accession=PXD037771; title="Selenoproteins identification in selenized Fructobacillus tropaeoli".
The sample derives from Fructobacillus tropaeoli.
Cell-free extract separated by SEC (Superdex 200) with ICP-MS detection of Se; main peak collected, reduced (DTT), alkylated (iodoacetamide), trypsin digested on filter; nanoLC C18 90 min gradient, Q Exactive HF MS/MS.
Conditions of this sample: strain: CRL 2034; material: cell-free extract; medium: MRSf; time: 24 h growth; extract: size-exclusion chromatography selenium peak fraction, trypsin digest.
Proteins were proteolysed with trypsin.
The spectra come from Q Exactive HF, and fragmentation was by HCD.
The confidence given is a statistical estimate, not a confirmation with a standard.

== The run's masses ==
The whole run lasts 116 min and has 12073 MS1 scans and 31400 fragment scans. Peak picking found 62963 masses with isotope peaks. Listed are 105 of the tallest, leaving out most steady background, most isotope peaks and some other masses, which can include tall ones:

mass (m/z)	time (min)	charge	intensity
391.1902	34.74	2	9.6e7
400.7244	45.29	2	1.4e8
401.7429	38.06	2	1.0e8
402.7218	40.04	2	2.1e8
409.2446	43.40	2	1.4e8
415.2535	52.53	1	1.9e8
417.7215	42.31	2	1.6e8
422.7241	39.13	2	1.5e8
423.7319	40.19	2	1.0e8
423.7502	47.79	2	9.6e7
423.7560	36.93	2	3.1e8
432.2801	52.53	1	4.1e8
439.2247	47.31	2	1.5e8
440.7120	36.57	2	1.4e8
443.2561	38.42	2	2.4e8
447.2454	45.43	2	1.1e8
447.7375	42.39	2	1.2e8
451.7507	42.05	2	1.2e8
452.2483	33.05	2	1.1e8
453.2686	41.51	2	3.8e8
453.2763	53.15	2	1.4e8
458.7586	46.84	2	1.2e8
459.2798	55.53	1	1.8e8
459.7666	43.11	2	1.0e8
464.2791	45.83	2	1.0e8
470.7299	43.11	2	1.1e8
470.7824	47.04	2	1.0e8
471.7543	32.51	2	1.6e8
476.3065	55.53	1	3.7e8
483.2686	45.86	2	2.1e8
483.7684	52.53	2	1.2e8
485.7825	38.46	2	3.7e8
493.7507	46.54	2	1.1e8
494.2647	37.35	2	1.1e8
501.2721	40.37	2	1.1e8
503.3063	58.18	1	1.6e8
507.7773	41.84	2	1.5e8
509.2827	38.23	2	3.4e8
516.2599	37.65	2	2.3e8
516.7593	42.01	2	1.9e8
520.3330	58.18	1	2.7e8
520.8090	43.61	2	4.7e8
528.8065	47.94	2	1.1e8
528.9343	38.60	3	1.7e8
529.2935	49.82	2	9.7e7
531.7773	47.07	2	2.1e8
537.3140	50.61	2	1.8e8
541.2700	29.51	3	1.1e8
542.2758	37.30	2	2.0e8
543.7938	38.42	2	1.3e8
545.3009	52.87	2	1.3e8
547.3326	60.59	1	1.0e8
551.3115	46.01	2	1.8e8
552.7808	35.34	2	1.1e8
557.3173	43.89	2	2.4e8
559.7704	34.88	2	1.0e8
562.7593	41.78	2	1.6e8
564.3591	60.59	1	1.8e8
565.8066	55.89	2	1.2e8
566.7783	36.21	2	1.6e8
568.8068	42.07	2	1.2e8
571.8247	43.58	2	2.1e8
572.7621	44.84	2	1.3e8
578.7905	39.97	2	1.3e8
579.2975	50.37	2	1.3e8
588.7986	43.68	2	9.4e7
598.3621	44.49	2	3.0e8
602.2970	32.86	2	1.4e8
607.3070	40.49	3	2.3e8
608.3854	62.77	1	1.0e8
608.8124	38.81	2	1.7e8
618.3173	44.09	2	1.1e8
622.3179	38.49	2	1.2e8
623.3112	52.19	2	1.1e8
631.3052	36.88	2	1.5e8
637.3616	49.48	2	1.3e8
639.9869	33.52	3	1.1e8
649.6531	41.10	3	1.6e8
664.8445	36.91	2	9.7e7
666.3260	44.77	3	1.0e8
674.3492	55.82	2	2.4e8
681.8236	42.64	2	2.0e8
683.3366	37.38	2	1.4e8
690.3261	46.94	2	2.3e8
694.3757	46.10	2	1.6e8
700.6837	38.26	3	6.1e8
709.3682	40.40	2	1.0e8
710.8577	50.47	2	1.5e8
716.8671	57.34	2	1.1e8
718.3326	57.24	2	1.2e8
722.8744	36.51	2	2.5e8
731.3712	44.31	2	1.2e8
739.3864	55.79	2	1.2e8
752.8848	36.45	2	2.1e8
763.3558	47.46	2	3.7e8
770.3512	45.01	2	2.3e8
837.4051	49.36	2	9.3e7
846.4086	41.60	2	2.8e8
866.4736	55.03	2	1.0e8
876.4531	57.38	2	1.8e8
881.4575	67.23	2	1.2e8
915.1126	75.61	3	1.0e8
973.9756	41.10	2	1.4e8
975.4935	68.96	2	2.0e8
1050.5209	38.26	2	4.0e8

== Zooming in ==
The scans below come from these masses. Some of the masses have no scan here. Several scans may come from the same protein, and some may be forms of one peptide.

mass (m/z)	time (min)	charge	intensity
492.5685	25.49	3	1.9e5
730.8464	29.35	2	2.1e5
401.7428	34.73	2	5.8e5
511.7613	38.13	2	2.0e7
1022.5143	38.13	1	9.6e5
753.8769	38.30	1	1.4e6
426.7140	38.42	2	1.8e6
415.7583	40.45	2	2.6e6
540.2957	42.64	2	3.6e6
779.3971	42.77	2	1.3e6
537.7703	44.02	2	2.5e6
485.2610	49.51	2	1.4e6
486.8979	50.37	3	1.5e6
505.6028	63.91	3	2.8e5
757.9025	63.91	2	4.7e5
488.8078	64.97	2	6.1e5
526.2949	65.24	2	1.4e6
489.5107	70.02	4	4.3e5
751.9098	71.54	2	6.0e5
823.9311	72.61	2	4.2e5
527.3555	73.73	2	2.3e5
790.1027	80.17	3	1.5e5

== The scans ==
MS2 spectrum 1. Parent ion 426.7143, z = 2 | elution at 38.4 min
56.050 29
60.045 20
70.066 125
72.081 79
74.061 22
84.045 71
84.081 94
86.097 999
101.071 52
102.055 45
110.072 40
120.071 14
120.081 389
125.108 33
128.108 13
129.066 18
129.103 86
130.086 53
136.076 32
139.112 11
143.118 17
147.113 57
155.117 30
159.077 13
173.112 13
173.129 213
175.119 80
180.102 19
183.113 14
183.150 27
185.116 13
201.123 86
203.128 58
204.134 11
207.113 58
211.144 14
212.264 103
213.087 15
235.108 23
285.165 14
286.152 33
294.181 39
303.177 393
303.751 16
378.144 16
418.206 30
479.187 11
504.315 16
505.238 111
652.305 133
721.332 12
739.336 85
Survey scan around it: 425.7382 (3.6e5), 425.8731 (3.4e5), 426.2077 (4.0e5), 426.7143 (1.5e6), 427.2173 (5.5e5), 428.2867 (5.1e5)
Peak assignments: 60.045 S immonium, 84.045 Q-NH3 immonium, 86.097 L/I immonium, 101.071 Q immonium, 120.081 F immonium, 173.129 a2, 175.119 y1, 183.113 b2-H2O, 201.123 b2, 207.113 internal SF-CO, 235.108 internal SF, 285.165 y2-H2O, 286.152 y2-NH3, 303.177 y2, 418.206 y3, 505.238 y4, 652.305 y5, 721.332 y6-H2O, 739.336 y6
Sequence: LSFSDQR (99%)
Protein: Adenine-specific DNA methylase (FTRO_0031540, A0A3F3H2Q6)

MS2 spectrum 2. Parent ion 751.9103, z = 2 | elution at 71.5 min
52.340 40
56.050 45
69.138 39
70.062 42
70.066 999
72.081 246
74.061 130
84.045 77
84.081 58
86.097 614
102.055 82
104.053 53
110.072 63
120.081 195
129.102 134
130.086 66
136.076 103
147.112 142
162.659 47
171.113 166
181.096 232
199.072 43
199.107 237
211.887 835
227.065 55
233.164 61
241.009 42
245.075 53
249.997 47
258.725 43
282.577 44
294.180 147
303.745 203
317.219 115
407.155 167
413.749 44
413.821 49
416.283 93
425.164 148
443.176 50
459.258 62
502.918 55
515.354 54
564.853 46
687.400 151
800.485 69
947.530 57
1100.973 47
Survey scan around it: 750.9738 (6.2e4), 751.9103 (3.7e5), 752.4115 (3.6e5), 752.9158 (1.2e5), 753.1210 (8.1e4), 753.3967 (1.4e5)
Peak assignments: 70.066 P immonium, 72.081 V immonium, 74.061 T immonium, 84.045 E-H2O immonium, 84.081 K-NH3 immonium, 86.097 L/I immonium, 102.055 a1, 120.081 F immonium, 129.102 y1-H2O, 130.086 y1-NH3, 147.112 y1, 171.113 internal LG, 181.096 internal PT-H2O, 199.107 internal PT, 227.065 b2-H2O, 245.075 b2, 317.219 y3, 416.283 y4, 425.164 b4-H2O, 443.176 b4, 459.258 internal PTLF, 515.354 y5, 687.400 y7, 800.485 y8
Sequence: EDPTLFLGDVVGLK (99%)
Protein: Adenine-specific DNA methylase (FTRO_0031540, A0A3F3H2Q6)

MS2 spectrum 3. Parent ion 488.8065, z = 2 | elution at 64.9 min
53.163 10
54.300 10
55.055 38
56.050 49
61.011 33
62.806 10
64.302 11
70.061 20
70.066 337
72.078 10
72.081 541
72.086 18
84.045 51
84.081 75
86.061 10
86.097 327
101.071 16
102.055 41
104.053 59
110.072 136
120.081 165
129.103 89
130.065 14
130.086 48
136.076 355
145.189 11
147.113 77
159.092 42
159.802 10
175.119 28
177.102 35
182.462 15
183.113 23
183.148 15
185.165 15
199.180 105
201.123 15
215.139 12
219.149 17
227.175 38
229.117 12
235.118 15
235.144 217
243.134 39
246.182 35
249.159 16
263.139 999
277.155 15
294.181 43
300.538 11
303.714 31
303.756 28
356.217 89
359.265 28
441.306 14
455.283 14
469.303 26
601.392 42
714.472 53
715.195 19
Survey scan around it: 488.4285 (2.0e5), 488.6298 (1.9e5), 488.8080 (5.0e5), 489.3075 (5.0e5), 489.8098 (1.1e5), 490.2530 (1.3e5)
Peak assignments: 72.081 V immonium, 84.045 E-H2O immonium, 84.081 K-NH3 immonium, 86.097 L/I immonium, 102.055 E immonium, 129.103 y1-H2O, 130.086 y1-NH3, 136.076 Y immonium, 147.113 y1, 199.180 internal LL-CO, 215.139 internal LE-CO, 227.175 internal LL, 235.144 a2, 243.134 internal LE, 246.182 y2, 249.159 internal YL-CO, 263.139 b2, 277.155 internal YL, 356.217 internal LLE, 359.265 y3, 455.283 internal LELV, 469.303 internal LLEL, 601.392 y5, 714.472 y6
Sequence: VYLLELVK (99%)
Protein: Lysophospholipase L1 or related esterase. Includes spore coat protein LipC/YcsK (TesA) (R53137_KAKDMLNK_00198, A0ABN9YMK5)

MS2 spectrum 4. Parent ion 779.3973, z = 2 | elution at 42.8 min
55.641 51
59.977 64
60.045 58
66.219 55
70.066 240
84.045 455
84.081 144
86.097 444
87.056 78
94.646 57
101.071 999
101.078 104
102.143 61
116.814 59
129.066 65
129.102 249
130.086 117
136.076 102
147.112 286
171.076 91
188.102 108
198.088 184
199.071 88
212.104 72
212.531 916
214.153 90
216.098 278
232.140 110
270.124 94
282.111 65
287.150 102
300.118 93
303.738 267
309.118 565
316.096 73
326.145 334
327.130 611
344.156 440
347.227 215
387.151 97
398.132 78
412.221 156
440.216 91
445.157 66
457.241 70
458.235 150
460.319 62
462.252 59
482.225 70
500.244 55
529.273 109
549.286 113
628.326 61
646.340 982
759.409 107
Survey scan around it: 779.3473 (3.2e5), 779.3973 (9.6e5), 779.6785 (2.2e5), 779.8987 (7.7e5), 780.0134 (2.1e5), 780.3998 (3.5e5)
Peak assignments: 60.045 S immonium, 70.066 P immonium, 84.045 Q-NH3 immonium, 84.081 K-NH3 immonium, 86.097 L/I immonium, 87.056 N immonium, 101.071 a1, 129.102 y1-H2O, 130.086 y1-NH3, 147.112 y1, 188.102 a2, 198.088 b2-H2O, 199.071 b2-NH3, 216.098 b2, 300.118 internal PSD, 326.145 b3-H2O, 327.130 b3-NH3, 344.156 b3, 347.227 y3, 387.151 internal PSDS, 412.221 internal NLPS, 440.216 b4-NH3, 457.241 b4, 462.252 y4, 549.286 y5, 628.326 y6-H2O, 646.340 y6
Sequence: QSQINNNLPSDSLK (99%)
Protein: MFS family (AraJ) (FTRO_0070430, A0A3F3HCB3)

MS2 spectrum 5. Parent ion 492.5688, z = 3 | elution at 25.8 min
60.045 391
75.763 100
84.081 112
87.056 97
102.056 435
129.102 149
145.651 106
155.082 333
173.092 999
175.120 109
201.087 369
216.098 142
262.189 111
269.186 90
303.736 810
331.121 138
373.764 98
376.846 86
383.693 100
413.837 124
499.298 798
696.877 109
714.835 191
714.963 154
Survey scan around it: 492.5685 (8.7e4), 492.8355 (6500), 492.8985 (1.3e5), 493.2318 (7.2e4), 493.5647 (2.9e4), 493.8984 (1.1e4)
Peak assignments: 84.081 K-NH3 immonium, 87.056 N immonium, 102.056 E immonium, 173.092 a2, 175.120 y1, 201.087 b2, 499.298 y4
Sequence: AENTDM[Oxidation]NGKPINR (55%)
Protein: MFS family (AraJ) (FTRO_0070430, A0A3F3HCB3), if the peptide is right

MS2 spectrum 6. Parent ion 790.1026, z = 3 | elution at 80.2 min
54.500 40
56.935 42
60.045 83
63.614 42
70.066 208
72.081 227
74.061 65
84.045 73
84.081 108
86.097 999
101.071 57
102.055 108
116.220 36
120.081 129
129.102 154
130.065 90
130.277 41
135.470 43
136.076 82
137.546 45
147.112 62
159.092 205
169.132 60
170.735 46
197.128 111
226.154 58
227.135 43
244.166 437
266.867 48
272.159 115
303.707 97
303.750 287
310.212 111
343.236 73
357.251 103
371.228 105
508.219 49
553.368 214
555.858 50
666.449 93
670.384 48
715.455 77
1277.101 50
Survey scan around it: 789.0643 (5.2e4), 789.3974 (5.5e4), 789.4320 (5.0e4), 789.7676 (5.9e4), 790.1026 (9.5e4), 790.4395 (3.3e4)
Peak assignments: 60.045 S immonium, 70.066 P immonium, 72.081 V immonium, 74.061 y1²⁺, 84.045 E-H2O immonium, 84.081 K-NH3 immonium, 86.097 L/I immonium, 102.055 E immonium, 129.102 y1-H2O, 147.112 y1, 159.092 W immonium, 169.132 internal PV-CO, 197.128 internal PV, 226.154 y2-H2O, 227.135 y2-NH3, 244.166 y2, 272.159 b3, 310.212 internal LPV, 343.236 a4, 357.251 y3, 371.228 b4, 553.368 y5, 666.449 y6, 670.384 b7
Sequence: TGLVLADLTWSGDEELLPVLPK picked at isotope +2 (90%)
Protein: Lysophospholipase L1 or related esterase. Includes spore coat protein LipC/YcsK (TesA) (R53137_KAKDMLNK_00198, A0ABN9YMK5)

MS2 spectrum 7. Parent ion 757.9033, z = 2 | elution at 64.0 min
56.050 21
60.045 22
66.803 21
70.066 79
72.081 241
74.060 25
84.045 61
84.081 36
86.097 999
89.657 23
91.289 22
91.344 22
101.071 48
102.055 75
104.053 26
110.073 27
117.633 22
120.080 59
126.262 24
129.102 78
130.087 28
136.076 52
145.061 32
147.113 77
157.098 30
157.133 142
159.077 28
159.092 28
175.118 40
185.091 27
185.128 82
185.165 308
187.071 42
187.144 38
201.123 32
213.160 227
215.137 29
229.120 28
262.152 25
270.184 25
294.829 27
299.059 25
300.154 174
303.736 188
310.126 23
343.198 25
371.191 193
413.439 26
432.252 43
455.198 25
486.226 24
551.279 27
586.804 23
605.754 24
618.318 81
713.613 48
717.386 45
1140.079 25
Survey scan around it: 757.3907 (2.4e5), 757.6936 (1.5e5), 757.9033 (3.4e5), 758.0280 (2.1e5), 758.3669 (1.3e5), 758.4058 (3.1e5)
Peak assignments: 60.045 S immonium, 72.081 V immonium, 84.045 E-H2O immonium, 86.097 L/I immonium, 101.071 Q immonium, 102.055 E immonium, 129.102 internal VG-CO, 157.098 internal VG, 157.133 a2, 159.077 internal DA-CO, 159.092 W immonium, 175.118 y1, 185.128 b2, 187.071 internal DA, 201.123 internal IS, 262.152 y2, 300.154 b3, 343.198 a4, 371.191 b4, 432.252 y4, 618.318 y6, 717.386 y7
Sequence: AIDALWQVGEGISR (99%)
Protein: Lysophospholipase L1 or related esterase. Includes spore coat protein LipC/YcsK (TesA) (R53137_KAKDMLNK_00198, A0ABN9YMK5)

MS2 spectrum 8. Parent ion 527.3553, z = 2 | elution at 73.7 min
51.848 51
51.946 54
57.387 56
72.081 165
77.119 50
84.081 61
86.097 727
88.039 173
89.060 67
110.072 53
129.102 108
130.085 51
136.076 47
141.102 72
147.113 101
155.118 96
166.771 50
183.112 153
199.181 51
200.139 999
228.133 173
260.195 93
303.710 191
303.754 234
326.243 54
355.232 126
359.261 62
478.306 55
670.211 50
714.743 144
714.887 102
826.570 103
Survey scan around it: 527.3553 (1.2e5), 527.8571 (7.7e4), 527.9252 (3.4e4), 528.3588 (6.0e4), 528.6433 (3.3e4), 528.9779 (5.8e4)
Peak assignments: 72.081 V immonium, 84.081 K-NH3 immonium, 86.097 L/I immonium, 129.102 y1-H2O, 130.085 y1-NH3, 147.113 y1, 200.139 a2, 228.133 b2, 260.195 y2, 326.243 internal LLV, 355.232 internal ILQ, 359.261 y3, 826.570 y7
Sequence: NILQLLVLK (98%)
Protein: Adenine-specific DNA methylase (FTRO_0031540, A0A3F3H2Q6)

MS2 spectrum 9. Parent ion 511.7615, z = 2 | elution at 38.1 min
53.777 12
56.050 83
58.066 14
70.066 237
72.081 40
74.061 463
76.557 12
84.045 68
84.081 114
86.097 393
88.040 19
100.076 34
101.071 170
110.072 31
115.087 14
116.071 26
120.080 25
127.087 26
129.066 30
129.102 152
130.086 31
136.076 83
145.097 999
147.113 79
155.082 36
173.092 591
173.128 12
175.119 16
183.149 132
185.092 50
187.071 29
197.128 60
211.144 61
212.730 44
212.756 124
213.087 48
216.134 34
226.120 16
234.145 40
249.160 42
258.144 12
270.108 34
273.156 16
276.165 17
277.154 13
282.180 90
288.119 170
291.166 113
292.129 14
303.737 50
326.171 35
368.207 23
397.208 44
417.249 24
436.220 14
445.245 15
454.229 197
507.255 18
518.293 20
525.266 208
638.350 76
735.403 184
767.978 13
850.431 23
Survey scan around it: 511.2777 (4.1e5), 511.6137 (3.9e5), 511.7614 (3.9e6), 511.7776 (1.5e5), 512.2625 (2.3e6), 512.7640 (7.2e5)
Peak assignments: 70.066 P immonium, 74.061 a1, 84.081 K-NH3 immonium, 86.097 L/I immonium, 88.040 D immonium, 129.102 y1-H2O, 130.086 y1-NH3, 136.076 Y immonium, 145.097 a2, 147.113 y1, 155.082 b2-H2O, 173.092 b2, 183.149 internal PI-CO, 185.092 internal DP-CO, 187.071 internal AD, 211.144 internal PI, 213.087 internal DP, 216.134 y2-H2O, 234.145 y2, 270.108 b3-H2O, 273.156 y3-H2O, 282.180 internal PIA, 288.119 b3, 291.166 y3, 292.129 internal AYG, 326.171 internal DPI, 368.207 y7²⁺, 397.208 internal ADPI, 436.220 y4-H2O, 445.245 internal PIAY, 454.229 y4, 507.255 y5-H2O, 525.266 y5, 638.350 y6, 735.403 y7, 850.431 y8
Sequence: TADPIAYGSK (99%)
Protein: MFS family (AraJ) (FTRO_0070430, A0A3F3HCB3)

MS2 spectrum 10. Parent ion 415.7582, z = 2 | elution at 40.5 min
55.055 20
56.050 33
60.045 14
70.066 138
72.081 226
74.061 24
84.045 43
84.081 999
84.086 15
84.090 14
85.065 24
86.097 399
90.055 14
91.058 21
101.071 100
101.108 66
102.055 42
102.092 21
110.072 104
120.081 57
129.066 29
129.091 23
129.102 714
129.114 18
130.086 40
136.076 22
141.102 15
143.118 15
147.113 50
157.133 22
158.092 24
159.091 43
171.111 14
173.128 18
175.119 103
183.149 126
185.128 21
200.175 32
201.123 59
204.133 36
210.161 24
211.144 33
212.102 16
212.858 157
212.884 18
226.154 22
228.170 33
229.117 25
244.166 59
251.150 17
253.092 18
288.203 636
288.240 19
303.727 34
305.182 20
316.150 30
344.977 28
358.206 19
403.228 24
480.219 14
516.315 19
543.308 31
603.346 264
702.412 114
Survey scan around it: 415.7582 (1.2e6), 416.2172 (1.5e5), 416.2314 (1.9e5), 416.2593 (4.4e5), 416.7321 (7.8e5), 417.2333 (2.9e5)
Peak assignments: 60.045 S immonium, 72.081 V immonium, 84.081 K-NH3 immonium, 86.097 L/I immonium, 101.108 a1, 129.114 R immonium, 158.092 y1-NH3, 175.119 y1, 200.175 a2, 210.161 b2-H2O, 211.144 b2-NH3, 228.170 b2, 288.203 y2, 316.150 internal SLD, 403.228 y3, 516.315 y4, 543.308 b5, 603.346 y5, 702.412 y6
Sequence: KVSLDIR (99%)
Protein: MFS family (AraJ) (FTRO_0070430, A0A3F3HCB3)

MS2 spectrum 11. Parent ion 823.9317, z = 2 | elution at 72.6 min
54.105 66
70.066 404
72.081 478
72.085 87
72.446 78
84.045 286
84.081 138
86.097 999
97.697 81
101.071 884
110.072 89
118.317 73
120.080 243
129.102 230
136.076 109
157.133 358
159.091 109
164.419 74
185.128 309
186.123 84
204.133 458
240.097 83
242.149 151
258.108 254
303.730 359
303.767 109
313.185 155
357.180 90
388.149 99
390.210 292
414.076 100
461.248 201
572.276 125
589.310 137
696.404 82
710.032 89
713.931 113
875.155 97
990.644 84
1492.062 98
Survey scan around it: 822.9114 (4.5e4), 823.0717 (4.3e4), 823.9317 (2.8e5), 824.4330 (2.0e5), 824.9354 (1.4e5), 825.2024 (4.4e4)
Peak assignments: 84.045 E-H2O immonium, 84.081 K-NH3 immonium, 86.097 L/I immonium, 101.071 Q immonium, 120.080 F immonium, 129.102 y1-H2O, 157.133 a2, 159.091 W immonium, 185.128 b2, 186.123 y2-H2O, 204.133 y2, 240.097 internal QE-H2O, 242.149 internal LQ, 258.108 internal QE, 313.185 b3, 390.210 y3, 461.248 y4, 572.276 b5-NH3
Sequence: ALQEFLQDIQAWGK (90%)
Protein: Adenine-specific DNA methylase (FTRO_0031540, A0A3F3H2Q6)

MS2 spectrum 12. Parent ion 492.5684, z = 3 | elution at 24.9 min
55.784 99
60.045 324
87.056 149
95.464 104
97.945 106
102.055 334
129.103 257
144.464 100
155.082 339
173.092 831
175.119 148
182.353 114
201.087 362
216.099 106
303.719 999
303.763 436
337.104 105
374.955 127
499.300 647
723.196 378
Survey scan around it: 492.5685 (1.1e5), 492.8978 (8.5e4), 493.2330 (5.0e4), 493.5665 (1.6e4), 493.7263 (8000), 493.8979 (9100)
Peak assignments: 87.056 N immonium, 102.055 E immonium, 173.092 a2, 175.119 y1, 201.087 b2, 499.300 y4
Sequence: AENTDM[Oxidation]NGKPINR (75%)
Protein: MFS family (AraJ) (FTRO_0070430, A0A3F3HCB3), if the peptide is right

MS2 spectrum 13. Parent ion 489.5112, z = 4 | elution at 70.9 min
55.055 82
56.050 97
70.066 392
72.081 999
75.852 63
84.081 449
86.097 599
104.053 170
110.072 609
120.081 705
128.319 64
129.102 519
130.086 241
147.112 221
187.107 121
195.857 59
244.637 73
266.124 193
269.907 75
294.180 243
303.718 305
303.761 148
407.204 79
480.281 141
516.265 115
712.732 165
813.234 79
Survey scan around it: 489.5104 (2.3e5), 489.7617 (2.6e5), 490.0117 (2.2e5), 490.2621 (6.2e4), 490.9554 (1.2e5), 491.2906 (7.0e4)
Peak assignments: 70.066 P immonium, 72.081 V immonium, 84.081 K-NH3 immonium, 86.097 L/I immonium, 104.053 M immonium, 110.072 H immonium, 120.081 F immonium, 129.102 y1-H2O, 130.086 y1-NH3, 147.112 y1, 187.107 internal VS, 266.124 b2, 294.180 y2, 480.281 y4, 516.265 b4
Sequence: HQLHMEKPFLDVSVFK (90%)
Protein: MFS family (AraJ) (FTRO_0070430, A0A3F3HCB3)

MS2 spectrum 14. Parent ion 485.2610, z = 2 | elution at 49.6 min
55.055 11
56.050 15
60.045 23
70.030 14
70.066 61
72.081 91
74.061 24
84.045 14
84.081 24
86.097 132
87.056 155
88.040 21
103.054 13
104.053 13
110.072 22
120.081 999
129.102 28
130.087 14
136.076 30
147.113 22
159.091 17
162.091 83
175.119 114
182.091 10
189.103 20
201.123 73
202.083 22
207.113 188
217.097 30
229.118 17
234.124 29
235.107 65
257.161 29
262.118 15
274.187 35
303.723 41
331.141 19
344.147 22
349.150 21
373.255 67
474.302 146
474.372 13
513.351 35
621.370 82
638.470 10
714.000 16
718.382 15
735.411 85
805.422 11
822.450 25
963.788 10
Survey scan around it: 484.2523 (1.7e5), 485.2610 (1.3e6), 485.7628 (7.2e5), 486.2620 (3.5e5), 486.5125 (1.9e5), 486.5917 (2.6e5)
Peak assignments: 60.045 S immonium, 72.081 V immonium, 74.061 T immonium, 87.056 N immonium, 120.081 F immonium, 175.119 y1, 201.123 internal TV, 202.083 internal SN, 207.113 a2, 217.097 b2-H2O, 234.124 internal NF-CO, 235.107 b2, 257.161 y2-NH3, 262.118 internal NF, 274.187 y2, 331.141 b3-H2O, 349.150 b3, 373.255 y3, 474.302 y4, 621.370 y5, 718.382 y6-NH3, 735.411 y6, 805.422 y7-NH3, 822.450 y7
Sequence: FSNFTVVR (99%)
Protein: Lysophospholipase L1 or related esterase. Includes spore coat protein LipC/YcsK (TesA) (R53137_KAKDMLNK_00198, A0ABN9YMK5)

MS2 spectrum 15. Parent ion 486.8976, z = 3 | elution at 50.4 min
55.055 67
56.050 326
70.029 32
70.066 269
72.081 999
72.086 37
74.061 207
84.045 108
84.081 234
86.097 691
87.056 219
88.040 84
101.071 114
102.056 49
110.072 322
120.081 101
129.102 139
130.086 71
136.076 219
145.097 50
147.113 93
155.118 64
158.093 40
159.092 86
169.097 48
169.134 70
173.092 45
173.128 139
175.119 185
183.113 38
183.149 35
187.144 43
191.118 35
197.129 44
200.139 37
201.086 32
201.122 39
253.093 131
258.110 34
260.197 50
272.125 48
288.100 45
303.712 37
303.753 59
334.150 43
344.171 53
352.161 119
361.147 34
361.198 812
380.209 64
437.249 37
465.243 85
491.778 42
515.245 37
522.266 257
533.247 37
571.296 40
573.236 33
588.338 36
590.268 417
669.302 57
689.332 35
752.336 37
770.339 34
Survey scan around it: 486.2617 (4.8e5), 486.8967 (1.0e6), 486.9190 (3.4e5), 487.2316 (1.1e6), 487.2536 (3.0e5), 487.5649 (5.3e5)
Peak assignments: 72.081 V immonium, 74.061 T immonium, 86.097 L/I immonium, 88.040 D immonium, 110.072 H immonium, 158.093 y1-NH3, 159.092 W immonium, 173.128 internal TV-CO, 175.119 y1, 183.113 internal TV-H2O, 201.122 internal TV, 253.093 b2, 334.150 b3-H2O, 344.171 y2-NH3, 352.161 b3, 361.198 y2, 437.249 a4, 465.243 b4, 522.266 b5, 533.247 y4, 573.236 y5-NH3, 590.268 y5, 669.302 b6, 689.332 y6, 752.336 b7-H2O
Sequence: HDVLGM[Oxidation]TVGGDWR (99%)
Protein: MFS family (AraJ) (FTRO_0070430, A0A3F3HCB3)

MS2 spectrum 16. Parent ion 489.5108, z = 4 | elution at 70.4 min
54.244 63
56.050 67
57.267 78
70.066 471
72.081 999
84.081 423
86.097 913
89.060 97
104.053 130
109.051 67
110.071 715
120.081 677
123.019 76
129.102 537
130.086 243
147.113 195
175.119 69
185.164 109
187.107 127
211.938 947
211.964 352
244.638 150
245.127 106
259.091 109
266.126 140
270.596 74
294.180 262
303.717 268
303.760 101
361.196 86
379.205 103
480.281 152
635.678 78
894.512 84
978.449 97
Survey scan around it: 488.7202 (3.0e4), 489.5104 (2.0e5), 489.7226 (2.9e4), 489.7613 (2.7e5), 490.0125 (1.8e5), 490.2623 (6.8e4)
The same precursor as scan 13 and at about the same time. Recurring here: that scan's b2, y1, y2 and y4.
Peak assignments: 70.066 P immonium, 72.081 V immonium, 84.081 K-NH3 immonium, 86.097 L/I immonium, 104.053 M immonium, 110.071 H immonium, 120.081 F immonium, 129.102 y1-H2O, 130.086 y1-NH3, 147.113 y1, 187.107 internal VS, 245.127 internal PF, 266.126 b2, 294.180 y2, 361.196 b3-H2O, 379.205 b3, 480.281 y4
Sequence: HQLHMEKPFLDVSVFK (90%)
Protein: MFS family (AraJ) (FTRO_0070430, A0A3F3HCB3)

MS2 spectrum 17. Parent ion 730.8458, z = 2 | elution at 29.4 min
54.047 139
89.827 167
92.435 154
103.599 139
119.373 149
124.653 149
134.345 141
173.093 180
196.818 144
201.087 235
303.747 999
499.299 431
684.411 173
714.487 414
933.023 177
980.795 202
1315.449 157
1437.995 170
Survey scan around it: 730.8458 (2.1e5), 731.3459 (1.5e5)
Peak assignments: 173.093 a2, 201.087 b2, 499.299 y4, 684.411 y6
Sequence: AENTDMN[Deamidated]GKPINR (55%) or AEN[Deamidated]TDMNGKPINR (10%)
Protein: MFS family (AraJ) (FTRO_0070430, A0A3F3HCB3), if the peptide is right

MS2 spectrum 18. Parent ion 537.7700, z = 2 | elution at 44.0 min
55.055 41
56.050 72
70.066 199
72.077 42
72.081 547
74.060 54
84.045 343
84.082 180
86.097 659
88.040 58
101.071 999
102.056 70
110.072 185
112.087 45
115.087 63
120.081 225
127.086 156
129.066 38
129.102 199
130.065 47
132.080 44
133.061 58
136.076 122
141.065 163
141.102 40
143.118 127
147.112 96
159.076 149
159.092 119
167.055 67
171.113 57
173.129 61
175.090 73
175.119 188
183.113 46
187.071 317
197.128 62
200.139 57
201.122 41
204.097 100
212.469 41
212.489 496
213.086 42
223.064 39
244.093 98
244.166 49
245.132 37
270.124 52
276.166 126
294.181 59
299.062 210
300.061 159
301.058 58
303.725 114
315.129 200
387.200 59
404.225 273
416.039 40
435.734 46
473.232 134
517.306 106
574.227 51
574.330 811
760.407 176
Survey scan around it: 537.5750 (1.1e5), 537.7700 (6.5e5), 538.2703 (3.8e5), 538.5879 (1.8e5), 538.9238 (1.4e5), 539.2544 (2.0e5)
Peak assignments: 74.060 T immonium, 84.045 Q-NH3 immonium, 86.097 L/I immonium, 88.040 D immonium, 101.071 Q immonium, 112.087 R-NH3 immonium, 159.076 a2, 159.092 W immonium, 175.119 y1, 187.071 b2, 276.166 y2, 315.129 b3, 387.200 y3-NH3, 404.225 y3, 435.734 y7-H2O²⁺, 517.306 y4, 574.330 y5, 760.407 y6
Sequence: ADQWGIQTR (99%)
Protein: Lysophospholipase L1 or related esterase. Includes spore coat protein LipC/YcsK (TesA) (R53137_KAKDMLNK_00198, A0ABN9YMK5)

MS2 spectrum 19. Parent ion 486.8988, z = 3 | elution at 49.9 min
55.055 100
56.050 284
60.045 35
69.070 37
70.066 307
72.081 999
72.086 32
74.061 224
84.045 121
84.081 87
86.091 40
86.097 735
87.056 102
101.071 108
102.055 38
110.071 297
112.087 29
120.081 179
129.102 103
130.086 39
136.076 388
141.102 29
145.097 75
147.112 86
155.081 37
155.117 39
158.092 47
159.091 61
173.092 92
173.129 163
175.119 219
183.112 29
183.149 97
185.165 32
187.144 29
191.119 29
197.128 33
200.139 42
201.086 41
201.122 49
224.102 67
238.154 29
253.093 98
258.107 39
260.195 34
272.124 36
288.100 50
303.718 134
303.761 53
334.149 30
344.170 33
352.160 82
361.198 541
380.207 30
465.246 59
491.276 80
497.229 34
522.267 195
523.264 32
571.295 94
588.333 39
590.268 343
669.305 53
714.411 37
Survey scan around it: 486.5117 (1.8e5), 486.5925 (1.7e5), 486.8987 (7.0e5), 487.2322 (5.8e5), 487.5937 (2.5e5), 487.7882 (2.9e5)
The same precursor as scan 15 and at about the same time. Recurring here: that scan's b2, b3, b4, b5, b6, y1, y2 and y5.
Peak assignments: 72.081 V immonium, 74.061 T immonium, 86.097 L/I immonium, 110.071 H immonium, 112.087 R-NH3 immonium, 158.092 y1-NH3, 159.091 W immonium, 173.129 internal TV-CO, 175.119 y1, 183.112 internal TV-H2O, 201.122 internal TV, 253.093 b2, 334.149 b3-H2O, 344.170 y2-NH3, 352.160 b3, 361.198 y2, 465.246 b4, 522.267 b5, 590.268 y5, 669.305 b6
Sequence: HDVLGM[Oxidation]TVGGDWR (99%)
Protein: MFS family (AraJ) (FTRO_0070430, A0A3F3HCB3)

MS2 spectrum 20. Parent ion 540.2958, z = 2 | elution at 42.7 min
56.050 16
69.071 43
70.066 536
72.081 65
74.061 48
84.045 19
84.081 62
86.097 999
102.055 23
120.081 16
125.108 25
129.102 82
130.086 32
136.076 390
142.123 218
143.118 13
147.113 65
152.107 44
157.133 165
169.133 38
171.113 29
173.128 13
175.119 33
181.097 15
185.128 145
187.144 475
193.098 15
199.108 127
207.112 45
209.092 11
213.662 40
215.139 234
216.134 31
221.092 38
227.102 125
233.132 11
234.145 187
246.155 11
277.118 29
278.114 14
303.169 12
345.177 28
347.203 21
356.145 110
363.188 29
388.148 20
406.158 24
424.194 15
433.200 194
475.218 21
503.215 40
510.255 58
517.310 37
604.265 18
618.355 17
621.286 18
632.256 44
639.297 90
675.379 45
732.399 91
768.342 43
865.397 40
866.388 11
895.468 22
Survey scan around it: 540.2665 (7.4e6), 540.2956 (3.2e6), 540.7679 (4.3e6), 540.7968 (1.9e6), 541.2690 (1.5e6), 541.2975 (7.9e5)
Peak assignments: 74.061 T immonium, 86.097 L/I immonium, 136.076 Y immonium, 157.133 a2, 175.119 y1, 185.128 b2, 246.155 y2, 278.114 internal YGG, 347.203 y3, 517.310 y5, 618.355 y6, 675.379 y7, 732.399 y8, 895.468 y9
Sequence: IAYGGTGLTAR (99%)
Protein: Lysophospholipase L1 or related esterase. Includes spore coat protein LipC/YcsK (TesA) (R53137_KAKDMLNK_00198, A0ABN9YMK5)

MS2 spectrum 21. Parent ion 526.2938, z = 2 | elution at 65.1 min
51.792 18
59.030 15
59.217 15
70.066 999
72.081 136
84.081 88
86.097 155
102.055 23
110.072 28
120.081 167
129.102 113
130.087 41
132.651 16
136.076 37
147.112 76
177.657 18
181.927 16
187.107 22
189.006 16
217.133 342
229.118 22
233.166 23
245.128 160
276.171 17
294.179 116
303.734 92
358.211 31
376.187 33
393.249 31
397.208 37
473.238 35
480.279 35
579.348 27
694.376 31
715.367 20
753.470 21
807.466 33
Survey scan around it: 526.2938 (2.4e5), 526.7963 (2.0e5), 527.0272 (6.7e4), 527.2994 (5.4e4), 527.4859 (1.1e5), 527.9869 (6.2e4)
Relative to scan 16, this peptide measures about 903.44 Da lighter. The peaks in common include that scan's y1, y2 and y4.
Peak assignments: 70.066 P immonium, 72.081 V immonium, 84.081 K-NH3 immonium, 86.097 L/I immonium, 120.081 F immonium, 129.102 y1-H2O, 130.087 y1-NH3, 147.112 y1, 187.107 internal VS, 217.133 a2, 229.118 internal LD, 245.128 b2, 276.171 y2-H2O, 294.179 y2, 358.211 b3, 376.187 internal FLD, 393.249 y3, 473.238 b4, 480.279 y4, 579.348 y5, 694.376 y6, 807.466 y7
Sequence: PFLDVSVFK (99%)
Protein: MFS family (AraJ) (FTRO_0070430, A0A3F3HCB3)

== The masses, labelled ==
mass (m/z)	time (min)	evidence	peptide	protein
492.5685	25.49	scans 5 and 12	AENTDM[Oxidation]NGKPINR (uncertain)	MFS family (AraJ) (A0A3F3HCB3), if the peptide is right
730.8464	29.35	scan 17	AENTDMN[Deamidated]GKPINR (uncertain)	MFS family (AraJ) (A0A3F3HCB3), if the peptide is right
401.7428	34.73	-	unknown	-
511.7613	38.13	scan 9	TADPIAYGSK	MFS family (AraJ) (A0A3F3HCB3)
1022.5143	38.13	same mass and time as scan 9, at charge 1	TADPIAYGSK	MFS family (AraJ) (A0A3F3HCB3)
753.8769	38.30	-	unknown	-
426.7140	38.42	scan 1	LSFSDQR	Adenine-specific DNA methylase (A0A3F3H2Q6)
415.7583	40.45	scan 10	KVSLDIR	MFS family (AraJ) (A0A3F3HCB3)
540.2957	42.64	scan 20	IAYGGTGLTAR	Lysophospholipase L1 or related esterase. Includes spore coat protein LipC/YcsK (TesA) (A0ABN9YMK5)
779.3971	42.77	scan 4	QSQINNNLPSDSLK	MFS family (AraJ) (A0A3F3HCB3)
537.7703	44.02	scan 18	ADQWGIQTR	Lysophospholipase L1 or related esterase. Includes spore coat protein LipC/YcsK (TesA) (A0ABN9YMK5)
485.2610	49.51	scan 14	FSNFTVVR	Lysophospholipase L1 or related esterase. Includes spore coat protein LipC/YcsK (TesA) (A0ABN9YMK5)
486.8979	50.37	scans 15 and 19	HDVLGM[Oxidation]TVGGDWR	MFS family (AraJ) (A0A3F3HCB3)
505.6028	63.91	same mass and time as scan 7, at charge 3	AIDALWQVGEGISR	Lysophospholipase L1 or related esterase. Includes spore coat protein LipC/YcsK (TesA) (A0ABN9YMK5)
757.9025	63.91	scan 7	AIDALWQVGEGISR	Lysophospholipase L1 or related esterase. Includes spore coat protein LipC/YcsK (TesA) (A0ABN9YMK5)
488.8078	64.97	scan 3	VYLLELVK	Lysophospholipase L1 or related esterase. Includes spore coat protein LipC/YcsK (TesA) (A0ABN9YMK5)
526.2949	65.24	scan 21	PFLDVSVFK	MFS family (AraJ) (A0A3F3HCB3)
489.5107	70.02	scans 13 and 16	HQLHMEKPFLDVSVFK	MFS family (AraJ) (A0A3F3HCB3)
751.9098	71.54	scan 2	EDPTLFLGDVVGLK	Adenine-specific DNA methylase (A0A3F3H2Q6)
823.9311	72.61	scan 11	ALQEFLQDIQAWGK	Adenine-specific DNA methylase (A0A3F3H2Q6)
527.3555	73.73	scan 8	NILQLLVLK	Adenine-specific DNA methylase (A0A3F3H2Q6)
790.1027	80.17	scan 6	TGLVLADLTWSGDEELLPVLPK picked at isotope +2	Lysophospholipase L1 or related esterase. Includes spore coat protein LipC/YcsK (TesA) (A0ABN9YMK5)

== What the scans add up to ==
- Scans 1, 2, 8 and 11: 4 peptides of Adenine-specific DNA methylase (FTRO_0031540, A0A3F3H2Q6). These scans cover residues 54-69, 157-170 and 302-315 of its 317 residues.
- Scans 3, 6, 7, 14, 18 and 20: 6 peptides of Lysophospholipase L1 or related esterase. Includes spore coat protein LipC/YcsK (TesA) (R53137_KAKDMLNK_00198, A0ABN9YMK5). These scans cover residues 100-121, 172-182, 190-203, 235-242 and 270-286 of its 308 residues.
- Scans 4, 9, 10, 13, 15, 16, 19 and 21: 6 peptides of MFS family (AraJ) (FTRO_0070430, A0A3F3HCB3). These scans cover residues 170-182, 211-217, 264-279 and 434-457 of its 502 residues. Scans 5, 12 and 17 may belong here too.